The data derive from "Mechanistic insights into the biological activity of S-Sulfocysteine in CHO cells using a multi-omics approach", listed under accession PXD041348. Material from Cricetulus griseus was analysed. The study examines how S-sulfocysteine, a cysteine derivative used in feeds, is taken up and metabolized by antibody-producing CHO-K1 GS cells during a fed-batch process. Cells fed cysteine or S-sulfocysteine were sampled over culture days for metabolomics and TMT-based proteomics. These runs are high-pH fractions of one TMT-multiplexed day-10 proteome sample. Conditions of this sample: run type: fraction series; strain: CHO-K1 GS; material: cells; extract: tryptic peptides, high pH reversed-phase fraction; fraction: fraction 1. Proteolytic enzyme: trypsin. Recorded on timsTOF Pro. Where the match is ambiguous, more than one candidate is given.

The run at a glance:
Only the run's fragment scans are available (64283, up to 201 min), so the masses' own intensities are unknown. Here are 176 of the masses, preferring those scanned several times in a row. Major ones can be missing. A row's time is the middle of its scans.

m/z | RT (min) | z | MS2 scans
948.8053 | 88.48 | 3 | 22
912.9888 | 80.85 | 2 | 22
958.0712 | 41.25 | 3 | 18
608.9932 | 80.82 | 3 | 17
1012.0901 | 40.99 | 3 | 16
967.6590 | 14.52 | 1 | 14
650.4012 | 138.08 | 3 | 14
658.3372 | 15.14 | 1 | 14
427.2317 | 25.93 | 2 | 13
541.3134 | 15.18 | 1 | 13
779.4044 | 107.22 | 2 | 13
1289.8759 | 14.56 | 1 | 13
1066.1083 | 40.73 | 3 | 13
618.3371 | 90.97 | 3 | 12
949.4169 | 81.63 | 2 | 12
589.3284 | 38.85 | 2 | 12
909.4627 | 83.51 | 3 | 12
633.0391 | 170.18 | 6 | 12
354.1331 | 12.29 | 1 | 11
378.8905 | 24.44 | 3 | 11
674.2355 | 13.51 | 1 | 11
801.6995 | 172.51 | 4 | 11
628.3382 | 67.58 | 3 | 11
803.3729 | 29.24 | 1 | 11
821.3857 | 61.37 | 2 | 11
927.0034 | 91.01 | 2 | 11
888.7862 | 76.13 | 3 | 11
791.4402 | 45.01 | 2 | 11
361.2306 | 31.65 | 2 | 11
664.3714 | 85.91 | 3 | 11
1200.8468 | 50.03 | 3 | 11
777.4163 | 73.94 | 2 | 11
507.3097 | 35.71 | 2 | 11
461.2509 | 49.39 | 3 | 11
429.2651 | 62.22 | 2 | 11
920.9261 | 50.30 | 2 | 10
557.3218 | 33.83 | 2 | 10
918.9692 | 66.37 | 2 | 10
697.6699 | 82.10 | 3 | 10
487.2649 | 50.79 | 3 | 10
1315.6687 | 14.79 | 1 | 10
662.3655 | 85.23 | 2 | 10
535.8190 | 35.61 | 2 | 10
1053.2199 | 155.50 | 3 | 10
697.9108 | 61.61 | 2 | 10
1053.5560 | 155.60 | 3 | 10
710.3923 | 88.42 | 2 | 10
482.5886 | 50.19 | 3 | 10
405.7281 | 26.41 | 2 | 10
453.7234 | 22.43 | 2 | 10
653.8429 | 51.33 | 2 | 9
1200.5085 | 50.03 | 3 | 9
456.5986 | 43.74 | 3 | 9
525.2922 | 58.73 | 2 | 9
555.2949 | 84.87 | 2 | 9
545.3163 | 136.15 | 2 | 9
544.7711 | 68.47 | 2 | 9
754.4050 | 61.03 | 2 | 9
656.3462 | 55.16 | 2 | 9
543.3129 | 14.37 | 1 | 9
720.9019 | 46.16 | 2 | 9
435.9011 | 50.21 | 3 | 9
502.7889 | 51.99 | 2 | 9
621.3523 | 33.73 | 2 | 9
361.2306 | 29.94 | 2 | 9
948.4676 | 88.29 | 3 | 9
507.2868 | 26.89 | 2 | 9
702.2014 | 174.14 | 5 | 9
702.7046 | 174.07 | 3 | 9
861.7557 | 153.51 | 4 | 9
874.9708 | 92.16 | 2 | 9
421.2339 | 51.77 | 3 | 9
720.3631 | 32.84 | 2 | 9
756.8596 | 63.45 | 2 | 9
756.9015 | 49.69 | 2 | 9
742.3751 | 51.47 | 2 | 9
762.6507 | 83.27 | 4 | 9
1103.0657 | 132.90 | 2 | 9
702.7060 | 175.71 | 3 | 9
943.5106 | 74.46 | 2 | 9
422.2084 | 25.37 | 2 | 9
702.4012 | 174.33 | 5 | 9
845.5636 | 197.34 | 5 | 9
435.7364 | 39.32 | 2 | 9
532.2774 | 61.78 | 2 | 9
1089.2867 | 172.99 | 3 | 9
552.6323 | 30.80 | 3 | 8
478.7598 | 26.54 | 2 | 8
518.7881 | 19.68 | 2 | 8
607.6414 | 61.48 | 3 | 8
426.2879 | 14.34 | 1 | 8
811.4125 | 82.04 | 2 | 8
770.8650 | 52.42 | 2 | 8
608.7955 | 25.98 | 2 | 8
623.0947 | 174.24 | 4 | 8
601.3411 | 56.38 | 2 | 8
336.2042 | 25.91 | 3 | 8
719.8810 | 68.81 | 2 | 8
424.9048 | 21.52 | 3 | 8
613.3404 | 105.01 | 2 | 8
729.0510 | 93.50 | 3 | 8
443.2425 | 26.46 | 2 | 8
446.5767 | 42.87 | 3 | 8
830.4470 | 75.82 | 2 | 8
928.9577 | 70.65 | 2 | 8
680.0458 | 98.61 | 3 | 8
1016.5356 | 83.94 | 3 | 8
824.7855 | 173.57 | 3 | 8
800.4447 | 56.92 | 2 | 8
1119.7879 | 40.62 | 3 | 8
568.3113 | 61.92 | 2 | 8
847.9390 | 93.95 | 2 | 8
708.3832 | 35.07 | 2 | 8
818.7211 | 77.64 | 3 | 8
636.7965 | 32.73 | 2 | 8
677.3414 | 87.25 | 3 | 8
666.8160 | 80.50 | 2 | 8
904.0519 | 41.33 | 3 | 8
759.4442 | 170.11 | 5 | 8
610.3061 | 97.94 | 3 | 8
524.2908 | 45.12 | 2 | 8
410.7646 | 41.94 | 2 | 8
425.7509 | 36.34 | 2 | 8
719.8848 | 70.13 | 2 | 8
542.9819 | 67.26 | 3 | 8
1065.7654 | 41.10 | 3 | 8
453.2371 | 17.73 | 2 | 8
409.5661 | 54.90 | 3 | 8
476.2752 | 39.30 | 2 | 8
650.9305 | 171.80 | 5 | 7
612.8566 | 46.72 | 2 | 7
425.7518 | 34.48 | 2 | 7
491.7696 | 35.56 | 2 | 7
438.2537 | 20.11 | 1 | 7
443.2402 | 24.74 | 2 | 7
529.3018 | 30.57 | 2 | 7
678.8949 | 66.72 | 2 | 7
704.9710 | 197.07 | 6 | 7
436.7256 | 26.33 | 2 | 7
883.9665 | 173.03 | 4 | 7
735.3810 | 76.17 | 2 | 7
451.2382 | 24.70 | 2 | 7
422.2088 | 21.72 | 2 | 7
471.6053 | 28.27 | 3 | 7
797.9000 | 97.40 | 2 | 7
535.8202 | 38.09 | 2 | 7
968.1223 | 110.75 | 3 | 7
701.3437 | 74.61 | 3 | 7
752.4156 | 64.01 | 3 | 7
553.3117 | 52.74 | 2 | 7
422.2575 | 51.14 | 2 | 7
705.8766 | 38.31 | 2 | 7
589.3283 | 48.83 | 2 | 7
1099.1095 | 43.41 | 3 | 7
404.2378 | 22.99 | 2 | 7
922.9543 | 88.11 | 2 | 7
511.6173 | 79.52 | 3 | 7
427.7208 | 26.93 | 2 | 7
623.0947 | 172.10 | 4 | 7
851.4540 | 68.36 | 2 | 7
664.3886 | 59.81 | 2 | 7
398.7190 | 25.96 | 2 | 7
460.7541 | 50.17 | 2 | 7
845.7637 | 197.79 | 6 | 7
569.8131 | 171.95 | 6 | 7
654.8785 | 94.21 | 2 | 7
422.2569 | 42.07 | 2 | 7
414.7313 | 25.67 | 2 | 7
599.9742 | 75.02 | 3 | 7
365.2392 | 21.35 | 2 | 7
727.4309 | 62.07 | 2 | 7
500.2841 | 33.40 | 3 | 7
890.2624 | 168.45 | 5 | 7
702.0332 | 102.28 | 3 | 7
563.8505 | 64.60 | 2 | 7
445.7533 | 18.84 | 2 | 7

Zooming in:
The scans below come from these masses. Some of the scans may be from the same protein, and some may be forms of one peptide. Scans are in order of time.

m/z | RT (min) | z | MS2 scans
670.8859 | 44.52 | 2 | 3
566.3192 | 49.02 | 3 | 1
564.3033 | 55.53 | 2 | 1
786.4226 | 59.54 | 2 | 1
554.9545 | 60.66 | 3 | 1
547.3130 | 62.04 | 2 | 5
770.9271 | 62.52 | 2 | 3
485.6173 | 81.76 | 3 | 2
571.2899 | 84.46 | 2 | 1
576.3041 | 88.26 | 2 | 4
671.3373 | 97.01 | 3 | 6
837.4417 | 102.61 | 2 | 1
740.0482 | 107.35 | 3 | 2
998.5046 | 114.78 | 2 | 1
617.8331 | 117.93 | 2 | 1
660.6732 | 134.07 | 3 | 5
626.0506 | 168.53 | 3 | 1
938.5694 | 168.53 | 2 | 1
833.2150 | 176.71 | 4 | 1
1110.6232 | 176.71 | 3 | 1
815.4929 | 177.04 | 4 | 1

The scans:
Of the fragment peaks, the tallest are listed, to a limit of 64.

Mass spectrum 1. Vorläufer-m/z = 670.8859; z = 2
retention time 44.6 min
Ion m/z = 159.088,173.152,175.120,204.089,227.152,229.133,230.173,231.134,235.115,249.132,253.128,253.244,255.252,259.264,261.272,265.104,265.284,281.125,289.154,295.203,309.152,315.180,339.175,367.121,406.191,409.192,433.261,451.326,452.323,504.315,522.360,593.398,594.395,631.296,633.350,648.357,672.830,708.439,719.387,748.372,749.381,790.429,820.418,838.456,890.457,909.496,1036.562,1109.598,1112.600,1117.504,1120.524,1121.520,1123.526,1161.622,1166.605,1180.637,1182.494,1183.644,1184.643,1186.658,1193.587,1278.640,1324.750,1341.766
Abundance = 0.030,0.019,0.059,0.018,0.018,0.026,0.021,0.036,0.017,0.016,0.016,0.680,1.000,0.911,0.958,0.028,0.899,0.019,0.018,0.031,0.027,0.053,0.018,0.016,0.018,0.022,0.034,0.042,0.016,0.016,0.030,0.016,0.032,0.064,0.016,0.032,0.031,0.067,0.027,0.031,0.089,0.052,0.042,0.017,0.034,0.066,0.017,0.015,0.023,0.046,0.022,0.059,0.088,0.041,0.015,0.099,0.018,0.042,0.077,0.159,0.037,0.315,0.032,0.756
Match: (+304.21)-QAEDAAK(+304.21) (prob. 90%)
Peak identities: 451.326 is y1, 504.315 is b2, 522.360 is y2, 593.398 is y3, 633.350 is b3, 708.439 is y4, 748.372 is b4, 890.457 is b6

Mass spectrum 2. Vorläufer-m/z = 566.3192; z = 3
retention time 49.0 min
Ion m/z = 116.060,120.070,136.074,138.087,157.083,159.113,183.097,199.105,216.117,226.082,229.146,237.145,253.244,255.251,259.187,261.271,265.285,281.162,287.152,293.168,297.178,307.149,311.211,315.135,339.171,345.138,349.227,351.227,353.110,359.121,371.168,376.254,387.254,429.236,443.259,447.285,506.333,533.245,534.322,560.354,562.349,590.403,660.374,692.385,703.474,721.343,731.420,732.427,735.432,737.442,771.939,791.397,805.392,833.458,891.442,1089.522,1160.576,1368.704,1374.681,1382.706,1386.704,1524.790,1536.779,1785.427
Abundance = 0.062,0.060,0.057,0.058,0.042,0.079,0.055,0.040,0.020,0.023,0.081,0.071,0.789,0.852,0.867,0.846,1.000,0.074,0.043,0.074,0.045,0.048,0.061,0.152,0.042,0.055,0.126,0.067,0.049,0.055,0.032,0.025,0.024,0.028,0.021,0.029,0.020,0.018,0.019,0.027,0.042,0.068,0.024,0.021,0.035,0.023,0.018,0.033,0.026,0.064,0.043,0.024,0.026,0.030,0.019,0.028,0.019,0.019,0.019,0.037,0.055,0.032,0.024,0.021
Match: (+304.21)-AANEDGDIK(+304.21)R (prob. 80%)
Peak identities: 376.254 is b1, 447.285 is b2, 590.403 is y2-NH3, 703.474 is y3-NH3, 805.392 is b5

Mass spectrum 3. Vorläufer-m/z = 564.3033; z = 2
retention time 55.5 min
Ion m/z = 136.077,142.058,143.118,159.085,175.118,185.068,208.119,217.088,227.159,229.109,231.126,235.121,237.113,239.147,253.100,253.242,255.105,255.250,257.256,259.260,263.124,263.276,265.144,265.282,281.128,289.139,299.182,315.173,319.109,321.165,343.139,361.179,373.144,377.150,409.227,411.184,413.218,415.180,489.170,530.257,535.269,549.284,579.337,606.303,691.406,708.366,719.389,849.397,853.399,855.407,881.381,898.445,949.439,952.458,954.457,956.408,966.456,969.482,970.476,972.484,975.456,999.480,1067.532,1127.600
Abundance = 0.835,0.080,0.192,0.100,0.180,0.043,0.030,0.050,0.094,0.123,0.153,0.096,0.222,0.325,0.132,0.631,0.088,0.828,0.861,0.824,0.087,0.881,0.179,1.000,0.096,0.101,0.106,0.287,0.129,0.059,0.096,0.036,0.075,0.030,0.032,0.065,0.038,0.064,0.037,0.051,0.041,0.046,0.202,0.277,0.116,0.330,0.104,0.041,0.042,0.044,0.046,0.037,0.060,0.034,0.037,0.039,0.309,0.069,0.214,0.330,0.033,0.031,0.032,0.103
Match: (+304.21)-DEGIAYR (prob. 55%)
Peak identities: 136.077 is immonium Y, 175.118 is y1, 549.284 is b2, 606.303 is b3, 708.366 is y6, 719.389 is b4, 1127.600 is precursor

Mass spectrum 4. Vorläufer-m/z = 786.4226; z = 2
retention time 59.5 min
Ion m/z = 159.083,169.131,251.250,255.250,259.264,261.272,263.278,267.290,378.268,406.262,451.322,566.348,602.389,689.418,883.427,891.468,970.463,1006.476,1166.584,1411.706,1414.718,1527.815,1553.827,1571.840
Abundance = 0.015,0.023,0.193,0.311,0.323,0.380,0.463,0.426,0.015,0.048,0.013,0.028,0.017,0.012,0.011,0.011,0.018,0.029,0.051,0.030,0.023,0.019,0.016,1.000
Match: (+304.21)-TPVSSDDDK(+304.21) (prob. 90%)
Peak identities: 378.268 is a1, 406.262 is b1, 451.322 is y1, 566.348 is y2, 602.389 is b3, 689.418 is b4, 883.427 is y5, 891.468 is b6, 970.463 is y6, 1166.584 is y8, 1571.840 is precursor

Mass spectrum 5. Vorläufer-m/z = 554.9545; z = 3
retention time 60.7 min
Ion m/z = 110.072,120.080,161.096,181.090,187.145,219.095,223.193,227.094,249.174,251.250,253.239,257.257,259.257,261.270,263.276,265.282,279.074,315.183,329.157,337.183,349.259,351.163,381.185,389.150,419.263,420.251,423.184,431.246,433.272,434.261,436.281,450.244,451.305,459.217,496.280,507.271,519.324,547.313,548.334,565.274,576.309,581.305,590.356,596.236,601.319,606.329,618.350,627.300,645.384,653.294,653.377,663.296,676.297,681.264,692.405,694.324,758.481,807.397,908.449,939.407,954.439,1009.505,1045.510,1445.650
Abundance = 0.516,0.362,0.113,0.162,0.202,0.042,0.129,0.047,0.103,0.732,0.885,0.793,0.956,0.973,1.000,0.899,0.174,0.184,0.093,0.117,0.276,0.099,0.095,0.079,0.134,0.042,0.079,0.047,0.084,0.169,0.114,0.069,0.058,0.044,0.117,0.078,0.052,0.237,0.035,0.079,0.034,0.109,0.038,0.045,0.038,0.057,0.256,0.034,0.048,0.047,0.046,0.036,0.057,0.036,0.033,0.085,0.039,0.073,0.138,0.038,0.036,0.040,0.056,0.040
Match: (+304.21)-NQAHTLEDFQR (prob. 99%)
Peak identities: 110.072 is immonium H, 120.080 is immonium F, 419.263 is b1, 450.244 is y3, 519.324 is a2, 547.313 is b2, 565.274 is y4, 590.356 is a3, 601.319 is b3-NH3, 618.350 is b3, 676.297 is y5-H2O, 694.324 is y5, 807.397 is y6, 908.449 is y7, 1045.510 is y8

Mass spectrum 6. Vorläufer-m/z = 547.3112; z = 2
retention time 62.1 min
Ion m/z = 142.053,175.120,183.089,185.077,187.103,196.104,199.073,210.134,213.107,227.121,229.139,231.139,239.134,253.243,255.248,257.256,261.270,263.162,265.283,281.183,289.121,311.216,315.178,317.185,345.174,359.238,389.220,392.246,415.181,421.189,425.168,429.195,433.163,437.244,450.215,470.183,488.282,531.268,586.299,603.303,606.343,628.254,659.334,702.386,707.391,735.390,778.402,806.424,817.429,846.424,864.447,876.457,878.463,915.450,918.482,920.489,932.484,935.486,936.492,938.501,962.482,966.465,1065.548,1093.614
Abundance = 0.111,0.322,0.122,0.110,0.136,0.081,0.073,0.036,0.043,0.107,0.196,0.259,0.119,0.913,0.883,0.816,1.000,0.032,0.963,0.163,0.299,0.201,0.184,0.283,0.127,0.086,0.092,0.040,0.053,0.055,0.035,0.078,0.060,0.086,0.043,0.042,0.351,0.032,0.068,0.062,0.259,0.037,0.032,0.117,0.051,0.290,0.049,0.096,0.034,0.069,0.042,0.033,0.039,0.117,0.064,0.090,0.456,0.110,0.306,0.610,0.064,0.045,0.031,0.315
Match: (+304.21)-SVDEALR (prob. 90%)
Peak identities: 175.120 is y1, 359.238 is y3, 392.246 is b1, 488.282 is y4, 603.303 is y5, 606.343 is b3, 702.386 is y6, 707.391 is a4, 735.390 is b4, 806.424 is b5, 1093.614 is precursor

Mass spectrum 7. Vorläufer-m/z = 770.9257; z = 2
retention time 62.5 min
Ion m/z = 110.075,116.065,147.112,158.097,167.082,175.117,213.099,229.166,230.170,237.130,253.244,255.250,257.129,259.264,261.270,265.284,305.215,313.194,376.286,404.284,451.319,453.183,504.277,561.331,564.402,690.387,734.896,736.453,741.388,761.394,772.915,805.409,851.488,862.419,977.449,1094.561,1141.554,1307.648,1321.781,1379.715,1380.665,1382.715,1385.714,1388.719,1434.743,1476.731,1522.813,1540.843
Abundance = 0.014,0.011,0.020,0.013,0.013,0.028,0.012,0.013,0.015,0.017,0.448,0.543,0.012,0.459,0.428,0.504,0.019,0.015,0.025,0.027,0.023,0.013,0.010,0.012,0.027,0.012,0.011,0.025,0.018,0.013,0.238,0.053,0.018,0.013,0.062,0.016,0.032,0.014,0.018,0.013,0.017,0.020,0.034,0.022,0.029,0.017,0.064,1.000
Match: (+304.21)-AANEDGDIK(+304.21) (prob. 90%)
Peak identities: 305.215 is intact tag, 451.319 is y1, 561.331 is b3, 564.402 is y2, 736.453 is y4, 805.409 is b5, 851.488 is y5, 862.419 is b6, 977.449 is b7, 1094.561 is y7, 1540.843 is precursor

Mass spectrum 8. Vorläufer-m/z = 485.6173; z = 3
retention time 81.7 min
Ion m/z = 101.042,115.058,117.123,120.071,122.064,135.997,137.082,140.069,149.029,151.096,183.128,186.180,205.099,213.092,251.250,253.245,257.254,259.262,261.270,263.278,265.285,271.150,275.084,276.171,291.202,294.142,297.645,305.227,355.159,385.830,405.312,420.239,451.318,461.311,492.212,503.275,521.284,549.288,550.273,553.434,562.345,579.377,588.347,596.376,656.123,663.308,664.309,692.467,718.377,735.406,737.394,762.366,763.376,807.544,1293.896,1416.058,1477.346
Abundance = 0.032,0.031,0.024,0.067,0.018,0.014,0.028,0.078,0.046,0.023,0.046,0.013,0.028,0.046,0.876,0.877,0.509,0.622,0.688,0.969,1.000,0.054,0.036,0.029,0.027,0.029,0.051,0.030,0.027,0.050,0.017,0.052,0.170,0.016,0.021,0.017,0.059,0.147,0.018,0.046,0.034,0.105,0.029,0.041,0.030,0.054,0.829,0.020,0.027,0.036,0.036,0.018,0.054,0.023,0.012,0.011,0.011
Match: (+304.21)-DEDVLQK(+304.21) (prob. 99%)
Peak identities: 420.239 is b1, 451.318 is y1, 521.284 is a2, 549.288 is b2, 562.345 is y2-NH3, 579.377 is y2, 664.309 is b3, 692.467 is y3, 763.376 is b4

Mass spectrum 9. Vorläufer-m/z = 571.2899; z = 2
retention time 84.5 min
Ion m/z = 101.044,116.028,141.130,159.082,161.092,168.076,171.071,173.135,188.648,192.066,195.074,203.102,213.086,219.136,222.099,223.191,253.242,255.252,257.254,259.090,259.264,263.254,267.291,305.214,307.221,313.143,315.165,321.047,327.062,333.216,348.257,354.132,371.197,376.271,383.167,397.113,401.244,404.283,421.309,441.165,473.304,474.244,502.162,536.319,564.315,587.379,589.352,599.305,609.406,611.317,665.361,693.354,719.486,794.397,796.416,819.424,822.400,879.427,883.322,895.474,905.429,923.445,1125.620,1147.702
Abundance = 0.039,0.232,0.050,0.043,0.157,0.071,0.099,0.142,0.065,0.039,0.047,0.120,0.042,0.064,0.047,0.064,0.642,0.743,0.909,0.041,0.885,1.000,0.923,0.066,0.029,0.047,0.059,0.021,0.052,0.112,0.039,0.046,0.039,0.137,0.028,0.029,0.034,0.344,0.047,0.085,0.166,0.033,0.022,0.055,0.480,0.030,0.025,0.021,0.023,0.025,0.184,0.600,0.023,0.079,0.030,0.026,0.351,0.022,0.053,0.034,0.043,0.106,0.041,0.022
Match: (+304.21)-VC(+57.02)EETSL (prob. 95%)
Peak identities: 219.136 is y2, 305.214 is intact tag, 404.283 is b1, 536.319 is a2, 564.315 is b2, 665.361 is a3, 693.354 is b3, 822.400 is b4, 905.429 is b5-H2O, 923.445 is b5

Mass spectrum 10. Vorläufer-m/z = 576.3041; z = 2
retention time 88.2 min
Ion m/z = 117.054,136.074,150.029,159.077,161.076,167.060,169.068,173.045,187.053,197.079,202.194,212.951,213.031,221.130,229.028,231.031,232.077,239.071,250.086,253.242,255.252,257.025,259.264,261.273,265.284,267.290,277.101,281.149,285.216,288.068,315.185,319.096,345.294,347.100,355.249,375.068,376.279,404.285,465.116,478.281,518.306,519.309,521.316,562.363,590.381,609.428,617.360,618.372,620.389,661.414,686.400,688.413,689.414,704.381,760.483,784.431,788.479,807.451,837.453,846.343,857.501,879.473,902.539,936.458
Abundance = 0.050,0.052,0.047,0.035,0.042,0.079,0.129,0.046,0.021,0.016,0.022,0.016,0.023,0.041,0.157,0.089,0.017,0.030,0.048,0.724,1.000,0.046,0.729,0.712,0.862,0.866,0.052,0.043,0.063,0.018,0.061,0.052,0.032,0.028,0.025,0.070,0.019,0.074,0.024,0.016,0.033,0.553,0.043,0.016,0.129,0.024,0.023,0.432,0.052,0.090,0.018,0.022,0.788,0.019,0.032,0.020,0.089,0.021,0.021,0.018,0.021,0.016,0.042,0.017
Match: (+304.21)-VDVAVNC(+57.02)A (prob. 98%)
Peak identities: 232.077 is y2-H2O, 250.086 is y2, 347.100 is y3-NH3, 404.285 is b1, 519.309 is b2, 590.381 is a3, 618.372 is b3, 689.414 is b4, 760.483 is a5, 788.479 is b5, 902.539 is b6

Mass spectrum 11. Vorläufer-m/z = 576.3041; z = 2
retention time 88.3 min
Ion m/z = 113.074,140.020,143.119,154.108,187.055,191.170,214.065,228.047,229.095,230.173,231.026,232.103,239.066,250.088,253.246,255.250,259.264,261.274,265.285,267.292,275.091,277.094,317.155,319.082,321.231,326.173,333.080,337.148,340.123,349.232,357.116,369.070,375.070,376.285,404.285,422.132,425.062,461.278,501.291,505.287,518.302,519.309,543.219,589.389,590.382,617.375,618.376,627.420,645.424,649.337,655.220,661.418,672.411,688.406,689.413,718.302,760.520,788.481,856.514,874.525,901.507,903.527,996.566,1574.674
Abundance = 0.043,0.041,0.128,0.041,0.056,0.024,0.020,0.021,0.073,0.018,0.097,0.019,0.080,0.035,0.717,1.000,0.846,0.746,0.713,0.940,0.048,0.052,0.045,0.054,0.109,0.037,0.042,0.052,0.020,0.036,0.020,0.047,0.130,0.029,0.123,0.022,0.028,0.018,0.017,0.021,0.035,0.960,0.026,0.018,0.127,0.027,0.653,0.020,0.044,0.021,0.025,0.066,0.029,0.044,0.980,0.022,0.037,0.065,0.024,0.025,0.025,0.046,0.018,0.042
The same precursor as scan 10 and at about the same time. Shared peaks include scan 10's b1, b2, b3, b4, b5 and y2.
Match: (+304.21)-VDVAVNC(+57.02)A (prob. 98%)
Peak identities: 250.088 is y2, 376.285 is a1, 404.285 is b1, 519.309 is b2, 590.382 is a3, 618.376 is b3, 661.418 is a4, 689.413 is b4, 788.481 is b5

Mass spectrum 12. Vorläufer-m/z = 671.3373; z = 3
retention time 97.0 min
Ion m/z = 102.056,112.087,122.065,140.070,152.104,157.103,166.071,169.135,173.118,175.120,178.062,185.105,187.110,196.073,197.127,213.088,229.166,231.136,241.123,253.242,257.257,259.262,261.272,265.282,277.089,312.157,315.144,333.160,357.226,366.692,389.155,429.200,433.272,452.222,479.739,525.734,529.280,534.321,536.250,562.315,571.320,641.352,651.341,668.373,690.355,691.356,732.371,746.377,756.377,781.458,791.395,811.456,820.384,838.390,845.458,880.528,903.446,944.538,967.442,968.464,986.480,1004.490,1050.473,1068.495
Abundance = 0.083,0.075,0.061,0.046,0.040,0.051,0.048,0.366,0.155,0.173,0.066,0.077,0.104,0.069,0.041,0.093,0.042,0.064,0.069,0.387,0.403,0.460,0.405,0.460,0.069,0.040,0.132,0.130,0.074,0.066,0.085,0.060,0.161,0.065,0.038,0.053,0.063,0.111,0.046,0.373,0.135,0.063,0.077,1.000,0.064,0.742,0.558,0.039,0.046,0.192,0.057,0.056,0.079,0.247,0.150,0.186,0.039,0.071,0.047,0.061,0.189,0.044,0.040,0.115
Match: (+304.21)-GAEEM(+15.99)ETVIPVDVM(+15.99)R (prob. 99%)
Peak identities: 102.056 is immonium E, 112.087 is immonium R-NH3, 175.120 is y1, 312.157 is internal PVD, 357.226 is y3-CH4SO, 366.692 is y6^2, 433.272 is b2, 534.321 is a3, 536.250 is y4, 562.315 is b3, 571.320 is y5-CH4SO, 668.373 is y6-CH4SO, 691.356 is b4, 732.371 is y6, 781.458 is y7-CH4SO, 820.384 is b5-H2O, 838.390 is b5, 845.458 is y7, 880.528 is y8-CH4SO, 903.446 is b6-CH4SO, 944.538 is y8, 967.442 is b6, 1004.490 is b7-CH4SO, 1050.473 is b7-H2O, 1068.495 is b7

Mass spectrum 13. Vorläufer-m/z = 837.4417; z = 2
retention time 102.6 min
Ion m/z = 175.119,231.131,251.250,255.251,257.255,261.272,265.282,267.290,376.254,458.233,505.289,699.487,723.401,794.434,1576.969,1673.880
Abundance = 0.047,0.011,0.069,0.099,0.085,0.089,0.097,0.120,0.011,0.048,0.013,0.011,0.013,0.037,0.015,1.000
Match: (+304.21)-AEFAAPPLDAPDR (prob. 90%)
Peak identities: 175.119 is y1, 376.254 is b1, 458.233 is y4, 505.289 is b2, 723.401 is b4, 794.434 is b5, 1673.880 is precursor

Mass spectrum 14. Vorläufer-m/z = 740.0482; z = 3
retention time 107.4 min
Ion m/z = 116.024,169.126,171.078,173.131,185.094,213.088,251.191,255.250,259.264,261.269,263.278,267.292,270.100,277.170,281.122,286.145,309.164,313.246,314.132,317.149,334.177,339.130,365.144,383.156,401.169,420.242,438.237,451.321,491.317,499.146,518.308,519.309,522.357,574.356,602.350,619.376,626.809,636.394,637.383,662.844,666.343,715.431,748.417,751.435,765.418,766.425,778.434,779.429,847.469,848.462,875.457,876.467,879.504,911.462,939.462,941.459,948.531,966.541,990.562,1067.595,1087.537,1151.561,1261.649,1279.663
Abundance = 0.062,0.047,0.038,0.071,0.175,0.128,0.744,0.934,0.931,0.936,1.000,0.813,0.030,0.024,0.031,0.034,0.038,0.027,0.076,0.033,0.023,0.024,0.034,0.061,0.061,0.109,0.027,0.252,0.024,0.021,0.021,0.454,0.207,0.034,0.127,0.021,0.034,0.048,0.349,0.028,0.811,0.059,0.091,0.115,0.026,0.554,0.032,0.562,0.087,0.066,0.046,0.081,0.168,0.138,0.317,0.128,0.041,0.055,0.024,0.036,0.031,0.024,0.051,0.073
Match: (+304.21)-DVM(+15.99)IC(+57.02)PDTSLEDAK(+304.21) (prob. 99%)
Peak identities: 314.132 is internal PDT, 401.169 is internal PDTS, 420.242 is b1, 451.321 is y1, 491.317 is a2, 519.309 is b2, 522.357 is y2, 602.350 is b3-CH4SO, 619.376 is y3-H2O, 637.383 is y3, 666.343 is b3, 715.431 is b4-CH4SO, 748.417 is y4-H2O, 751.435 is a4, 766.425 is y4, 779.429 is b4, 875.457 is b5-CH4SO, 879.504 is y5, 911.462 is a5, 939.462 is b5, 948.531 is y6-H2O, 966.541 is y6, 1067.595 is y7, 1087.537 is b7-CH4SO, 1261.649 is y9-H2O, 1279.663 is y9

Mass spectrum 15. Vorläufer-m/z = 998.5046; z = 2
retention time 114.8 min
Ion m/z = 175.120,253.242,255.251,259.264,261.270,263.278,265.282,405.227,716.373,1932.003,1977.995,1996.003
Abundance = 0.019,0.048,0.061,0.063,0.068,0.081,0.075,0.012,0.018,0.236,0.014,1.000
Match: (+304.21)-GAEEM(+15.99)ETVIPVDVMR (prob. 60%)
Peak identities: 175.120 is y1, 405.227 is y3, 716.373 is y6, 1996.003 is precursor

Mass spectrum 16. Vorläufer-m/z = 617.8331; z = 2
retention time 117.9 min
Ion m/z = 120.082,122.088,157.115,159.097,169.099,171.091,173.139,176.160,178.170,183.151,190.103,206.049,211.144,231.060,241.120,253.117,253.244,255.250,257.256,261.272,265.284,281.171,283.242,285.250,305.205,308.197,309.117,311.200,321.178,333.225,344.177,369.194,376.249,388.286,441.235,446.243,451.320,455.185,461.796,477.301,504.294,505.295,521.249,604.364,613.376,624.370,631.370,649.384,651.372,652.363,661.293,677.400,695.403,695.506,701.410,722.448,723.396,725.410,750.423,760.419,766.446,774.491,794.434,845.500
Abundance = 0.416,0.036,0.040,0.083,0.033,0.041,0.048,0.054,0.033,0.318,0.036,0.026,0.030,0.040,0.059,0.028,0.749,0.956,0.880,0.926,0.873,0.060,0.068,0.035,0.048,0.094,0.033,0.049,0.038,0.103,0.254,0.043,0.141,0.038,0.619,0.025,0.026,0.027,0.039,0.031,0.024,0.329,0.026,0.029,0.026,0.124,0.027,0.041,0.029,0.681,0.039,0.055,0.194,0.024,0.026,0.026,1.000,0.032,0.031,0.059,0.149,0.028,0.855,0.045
Compared with scan 13, the neutral mass is about 439.22 Da lighter. Recurring here: that scan's b1, b2, b4 and b5.
Match: (+304.21)-AEFAAPPLD (prob. 98%)
Peak identities: 120.082 is immonium F, 308.197 is internal PPL, 344.177 is y3, 376.249 is b1, 441.235 is y4, 477.301 is a2, 505.295 is b2, 624.370 is a3, 652.363 is b3, 695.403 is a4, 723.396 is b4, 794.434 is b5

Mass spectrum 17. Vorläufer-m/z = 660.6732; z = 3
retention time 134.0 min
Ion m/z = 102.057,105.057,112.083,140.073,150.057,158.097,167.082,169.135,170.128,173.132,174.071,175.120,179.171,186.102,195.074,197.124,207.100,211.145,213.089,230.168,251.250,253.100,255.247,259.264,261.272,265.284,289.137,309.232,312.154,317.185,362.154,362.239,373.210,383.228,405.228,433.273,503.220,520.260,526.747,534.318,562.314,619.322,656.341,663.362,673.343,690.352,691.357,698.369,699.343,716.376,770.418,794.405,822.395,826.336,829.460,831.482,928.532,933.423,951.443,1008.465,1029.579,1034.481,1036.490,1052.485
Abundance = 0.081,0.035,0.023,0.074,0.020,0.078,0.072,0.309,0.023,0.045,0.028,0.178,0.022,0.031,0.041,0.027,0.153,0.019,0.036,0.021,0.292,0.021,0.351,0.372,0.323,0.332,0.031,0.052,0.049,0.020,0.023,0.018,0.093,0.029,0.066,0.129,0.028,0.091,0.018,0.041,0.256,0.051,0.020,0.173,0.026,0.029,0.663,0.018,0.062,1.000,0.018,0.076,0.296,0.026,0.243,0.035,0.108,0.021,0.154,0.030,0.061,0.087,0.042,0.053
Relative to scan 12, this peptide measures about 31.99 Da lighter. Recurring here: that scan's b2, b3, b4 and y1.
Match: (+304.21)-GAEEMETVIPVDVMR (prob. 99%)
Peak identities: 175.120 is y1, 211.145 is internal IP, 289.137 is y2-NH3, 312.154 is internal PVD, 362.239 is b1, 405.228 is y3, 433.273 is b2, 503.220 is y4-NH3, 520.260 is y4, 534.318 is a3, 562.314 is b3, 619.322 is y5, 663.362 is a4, 673.343 is b4-H2O, 691.357 is b4, 698.369 is y6-H2O, 699.343 is y6-NH3, 716.376 is y6, 794.405 is a5, 822.395 is b5, 829.460 is y7, 928.532 is y8, 933.423 is b6-H2O, 951.443 is b6, 1029.579 is y9, 1034.481 is b7-H2O, 1052.485 is b7

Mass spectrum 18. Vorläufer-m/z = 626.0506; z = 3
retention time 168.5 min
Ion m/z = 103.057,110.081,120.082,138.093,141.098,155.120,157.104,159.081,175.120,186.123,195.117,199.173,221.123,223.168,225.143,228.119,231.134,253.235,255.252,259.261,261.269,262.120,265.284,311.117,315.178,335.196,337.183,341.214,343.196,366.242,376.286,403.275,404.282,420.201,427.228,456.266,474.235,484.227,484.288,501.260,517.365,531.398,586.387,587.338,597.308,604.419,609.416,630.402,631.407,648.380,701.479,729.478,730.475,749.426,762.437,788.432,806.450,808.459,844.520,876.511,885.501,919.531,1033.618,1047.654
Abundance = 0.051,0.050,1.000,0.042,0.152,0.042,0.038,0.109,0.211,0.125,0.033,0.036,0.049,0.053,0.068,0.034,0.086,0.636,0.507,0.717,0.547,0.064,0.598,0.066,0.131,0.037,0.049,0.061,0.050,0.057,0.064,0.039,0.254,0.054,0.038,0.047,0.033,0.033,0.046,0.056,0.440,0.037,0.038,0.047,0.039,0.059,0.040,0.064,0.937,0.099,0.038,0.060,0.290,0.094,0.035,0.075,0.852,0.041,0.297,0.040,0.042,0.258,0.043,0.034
Match: (+304.21)-VLNVNLLGTFNVIR (prob. 99%)
Peak identities: 120.082 is immonium F, 175.120 is y1, 262.120 is internal FN, 341.214 is internal NLL, 376.286 is a1, 404.282 is b1, 484.288 is y4-NH3, 517.365 is b2, 631.407 is b3, 648.380 is y5, 730.475 is b4, 749.426 is y6, 788.432 is y7-H2O, 806.450 is y7, 844.520 is b5, 919.531 is y8

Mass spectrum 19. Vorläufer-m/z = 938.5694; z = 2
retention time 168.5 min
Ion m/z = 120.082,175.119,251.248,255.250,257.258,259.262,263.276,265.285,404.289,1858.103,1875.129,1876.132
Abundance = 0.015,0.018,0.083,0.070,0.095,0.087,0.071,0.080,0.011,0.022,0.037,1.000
Match: (+304.21)-VLNVNLLGTFNVIR (prob. 60%)
Peak identities: 120.082 is immonium F, 175.119 is y1, 404.289 is b1, 1876.132 is precursor

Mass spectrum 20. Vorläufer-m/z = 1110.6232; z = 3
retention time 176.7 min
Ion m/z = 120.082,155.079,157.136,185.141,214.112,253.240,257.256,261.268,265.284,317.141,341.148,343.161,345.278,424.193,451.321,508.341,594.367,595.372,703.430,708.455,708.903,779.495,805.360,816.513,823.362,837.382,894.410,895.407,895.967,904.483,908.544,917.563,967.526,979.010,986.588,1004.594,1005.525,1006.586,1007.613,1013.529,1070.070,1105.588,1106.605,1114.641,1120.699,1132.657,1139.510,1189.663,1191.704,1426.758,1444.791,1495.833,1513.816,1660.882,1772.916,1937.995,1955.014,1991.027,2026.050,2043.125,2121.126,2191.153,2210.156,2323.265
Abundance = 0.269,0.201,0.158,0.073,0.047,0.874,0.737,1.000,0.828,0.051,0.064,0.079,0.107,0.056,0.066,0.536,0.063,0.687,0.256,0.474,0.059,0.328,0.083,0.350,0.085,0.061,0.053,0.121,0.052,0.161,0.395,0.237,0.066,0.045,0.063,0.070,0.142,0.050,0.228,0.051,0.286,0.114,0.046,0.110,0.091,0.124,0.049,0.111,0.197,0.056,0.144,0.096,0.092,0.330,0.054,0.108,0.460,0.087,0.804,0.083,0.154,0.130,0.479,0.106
Match: (+304.21)-DGLILTSQGPGTSFEFALAIVEALSGK(+304.21) (prob. 99%)
Peak identities: 120.082 is immonium F, 343.161 is internal PGTS, 451.321 is y1, 508.341 is y2, 595.372 is y3, 703.430 is b4, 708.455 is y4, 779.495 is y5, 816.513 is b5, 908.544 is y6, 917.563 is b6, 986.588 is b7-H2O, 1004.594 is b7, 1007.613 is y7, 1114.641 is b8-H2O, 1120.699 is y8, 1132.657 is b8, 1189.663 is b9, 1191.704 is y9, 1426.758 is b12-H2O, 1444.791 is b12, 1513.816 is b13-H2O, 1660.882 is b14-H2O, 1937.995 is b16-NH3, 1955.014 is b16, 2026.050 is b17, 2121.126 is b18-H2O, 2210.156 is b19, 2323.265 is b20

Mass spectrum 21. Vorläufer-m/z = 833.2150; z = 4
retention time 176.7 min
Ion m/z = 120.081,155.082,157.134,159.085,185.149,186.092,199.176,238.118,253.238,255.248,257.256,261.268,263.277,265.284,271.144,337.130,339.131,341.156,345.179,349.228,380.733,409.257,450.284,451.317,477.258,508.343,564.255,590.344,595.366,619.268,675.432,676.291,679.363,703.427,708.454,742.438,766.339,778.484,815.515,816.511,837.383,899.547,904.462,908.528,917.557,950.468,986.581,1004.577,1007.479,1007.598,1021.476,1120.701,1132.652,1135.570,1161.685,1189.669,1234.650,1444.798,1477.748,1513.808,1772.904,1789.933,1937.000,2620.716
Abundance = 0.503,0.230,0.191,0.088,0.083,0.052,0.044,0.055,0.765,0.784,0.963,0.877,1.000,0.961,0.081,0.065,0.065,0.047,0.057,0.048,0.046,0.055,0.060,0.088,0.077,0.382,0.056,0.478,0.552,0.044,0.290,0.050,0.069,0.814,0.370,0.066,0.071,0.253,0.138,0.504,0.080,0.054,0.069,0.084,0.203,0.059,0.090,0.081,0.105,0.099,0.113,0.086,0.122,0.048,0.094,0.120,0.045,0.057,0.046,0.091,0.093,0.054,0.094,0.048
Same neutral mass as scan 20, in a different charge state and at about the same time. The peaks in common include scan 20's b12, y1, y2, y3, y4, y6, y7 and y8.
Match: (+304.21)-DGLILTSQGPGTSFEFALAIVEALSGK(+304.21) (prob. 99%)
Peak identities: 120.081 is immonium F, 451.317 is y1, 477.258 is b2, 508.343 is y2, 590.344 is b3, 595.366 is y3, 619.268 is internal PGTSFE, 675.432 is a4, 703.427 is b4, 708.454 is y4, 816.511 is b5, 899.547 is b6-H2O, 908.528 is y6, 917.557 is b6, 986.581 is b7-H2O, 1004.577 is b7, 1007.598 is y7, 1120.701 is y8, 1132.652 is b8, 1189.669 is b9, 1444.798 is b12, 1513.808 is b13-H2O, 1789.933 is b15-H2O, 1937.000 is b16-H2O

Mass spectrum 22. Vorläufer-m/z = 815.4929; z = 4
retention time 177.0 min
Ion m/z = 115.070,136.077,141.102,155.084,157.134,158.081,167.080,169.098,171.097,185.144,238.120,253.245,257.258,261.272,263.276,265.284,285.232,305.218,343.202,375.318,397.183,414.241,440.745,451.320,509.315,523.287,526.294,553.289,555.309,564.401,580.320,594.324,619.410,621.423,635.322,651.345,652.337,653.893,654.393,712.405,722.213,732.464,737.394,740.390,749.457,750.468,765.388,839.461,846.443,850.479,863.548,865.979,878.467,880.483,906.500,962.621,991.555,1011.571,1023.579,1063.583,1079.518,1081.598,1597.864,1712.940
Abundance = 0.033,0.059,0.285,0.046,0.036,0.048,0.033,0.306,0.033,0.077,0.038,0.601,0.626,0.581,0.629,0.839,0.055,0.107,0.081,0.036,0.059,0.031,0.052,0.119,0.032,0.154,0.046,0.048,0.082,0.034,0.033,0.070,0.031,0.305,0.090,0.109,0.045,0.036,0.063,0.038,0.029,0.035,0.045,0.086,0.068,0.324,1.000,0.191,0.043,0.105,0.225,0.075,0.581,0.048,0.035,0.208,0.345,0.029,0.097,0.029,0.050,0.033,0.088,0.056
Match: (+304.21)-SMAGNIIPAIATTNAVIAGLIVLEGLK(+304.21) (prob. 90%)
Peak identities: 451.320 is y1, 523.287 is b2, 555.309 is internal PAIATT, 564.401 is y2, 594.324 is b3, 621.423 is y3, 651.345 is b4, 732.464 is y4-H2O, 737.394 is a5, 750.468 is y4, 765.388 is b5, 850.479 is a6, 863.548 is y5, 878.467 is b6, 962.621 is y6, 991.555 is b7, 1712.940 is b15-H2O

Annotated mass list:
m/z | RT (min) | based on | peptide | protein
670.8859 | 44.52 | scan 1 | (+304.21)-QAEDAAK(+304.21) | Uba2
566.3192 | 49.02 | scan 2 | (+304.21)-AANEDGDIK(+304.21)R (uncertain) | Uba2, if the peptide is right
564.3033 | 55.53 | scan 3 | (+304.21)-DEGIAYR (uncertain) | PRDX2, if the peptide is right
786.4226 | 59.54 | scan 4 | (+304.21)-TPVSSDDDK(+304.21) | NADH-cytochrome b5 reductase (A0A061IGK9)
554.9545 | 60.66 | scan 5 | (+304.21)-NQAHTLEDFQR | 3-hydroxyacyl-CoA dehydrogenase type-2 (A0A061HXL9)
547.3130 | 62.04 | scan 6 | (+304.21)-SVDEALR | PRDX2
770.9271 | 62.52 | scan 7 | (+304.21)-AANEDGDIK(+304.21) | Uba2
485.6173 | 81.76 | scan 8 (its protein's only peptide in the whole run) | (+304.21)-DEDVLQK(+304.21) | Very-long-chain enoyl-CoA reductase (G3HD22) (rests on one peptide)
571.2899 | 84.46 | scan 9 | (+304.21)-VC(+57.02)EETSL | Otulin
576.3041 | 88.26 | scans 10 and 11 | (+304.21)-VDVAVNC(+57.02)A | 3-hydroxyacyl-CoA dehydrogenase type-2 (A0A061HXL9)
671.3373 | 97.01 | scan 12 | (+304.21)-GAEEM(+15.99)ETVIPVDVM(+15.99)R | Park7
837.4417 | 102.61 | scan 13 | (+304.21)-AEFAAPPLDAPDR | Exosc8
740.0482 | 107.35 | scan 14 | (+304.21)-DVM(+15.99)IC(+57.02)PDTSLEDAK(+304.21) | Park7
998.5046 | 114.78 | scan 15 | (+304.21)-GAEEM(+15.99)ETVIPVDVMR (uncertain) | Park7, if the peptide is right
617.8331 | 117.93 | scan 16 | (+304.21)-AEFAAPPLD | Exosc8
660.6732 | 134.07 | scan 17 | (+304.21)-GAEEMETVIPVDVMR | Park7
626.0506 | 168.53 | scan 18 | (+304.21)-VLNVNLLGTFNVIR | 3-hydroxyacyl-CoA dehydrogenase type-2 (A0A061HXL9)
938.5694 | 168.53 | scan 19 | (+304.21)-VLNVNLLGTFNVIR (uncertain) | 3-hydroxyacyl-CoA dehydrogenase type-2 (A0A061HXL9), if the peptide is right
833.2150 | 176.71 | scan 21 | (+304.21)-DGLILTSQGPGTSFEFALAIVEALSGK(+304.21) | Park7
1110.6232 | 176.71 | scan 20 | (+304.21)-DGLILTSQGPGTSFEFALAIVEALSGK(+304.21) | Park7
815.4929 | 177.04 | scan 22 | (+304.21)-SMAGNIIPAIATTNAVIAGLIVLEGLK(+304.21) | Uba2

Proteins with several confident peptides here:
- Scans 1, 7 and 22: 3 peptides of SUMO-activating enzyme subunit 2 (Uba2, A0A8C2QCQ7). These scans cover residues 228-236, 377-403 and 557-563 of its 639 residues. Scan 2 may belong here too.
- Scans 5, 10, 11 and 18: 3 peptides of 3-hydroxyacyl-CoA dehydrogenase type-2 (H671_xg20529, A0A061HXL9). These scans cover residues 97-104 and 118-142 of its 273 residues. Scan 19 may belong here too.
- Scans 12, 14, 17, 20 and 21: 3 peptides of protein deglycase (Park7, G3IEU2). These scans cover residues 13-27, 49-62 and 149-175 of its 189 residues. Scan 15 may belong here too.
- Scans 13 and 16: 2 peptides of Exosome complex component RRP43 (Exosc8, A0A9J7F922). These scans cover residues 64-76 of its 280 residues.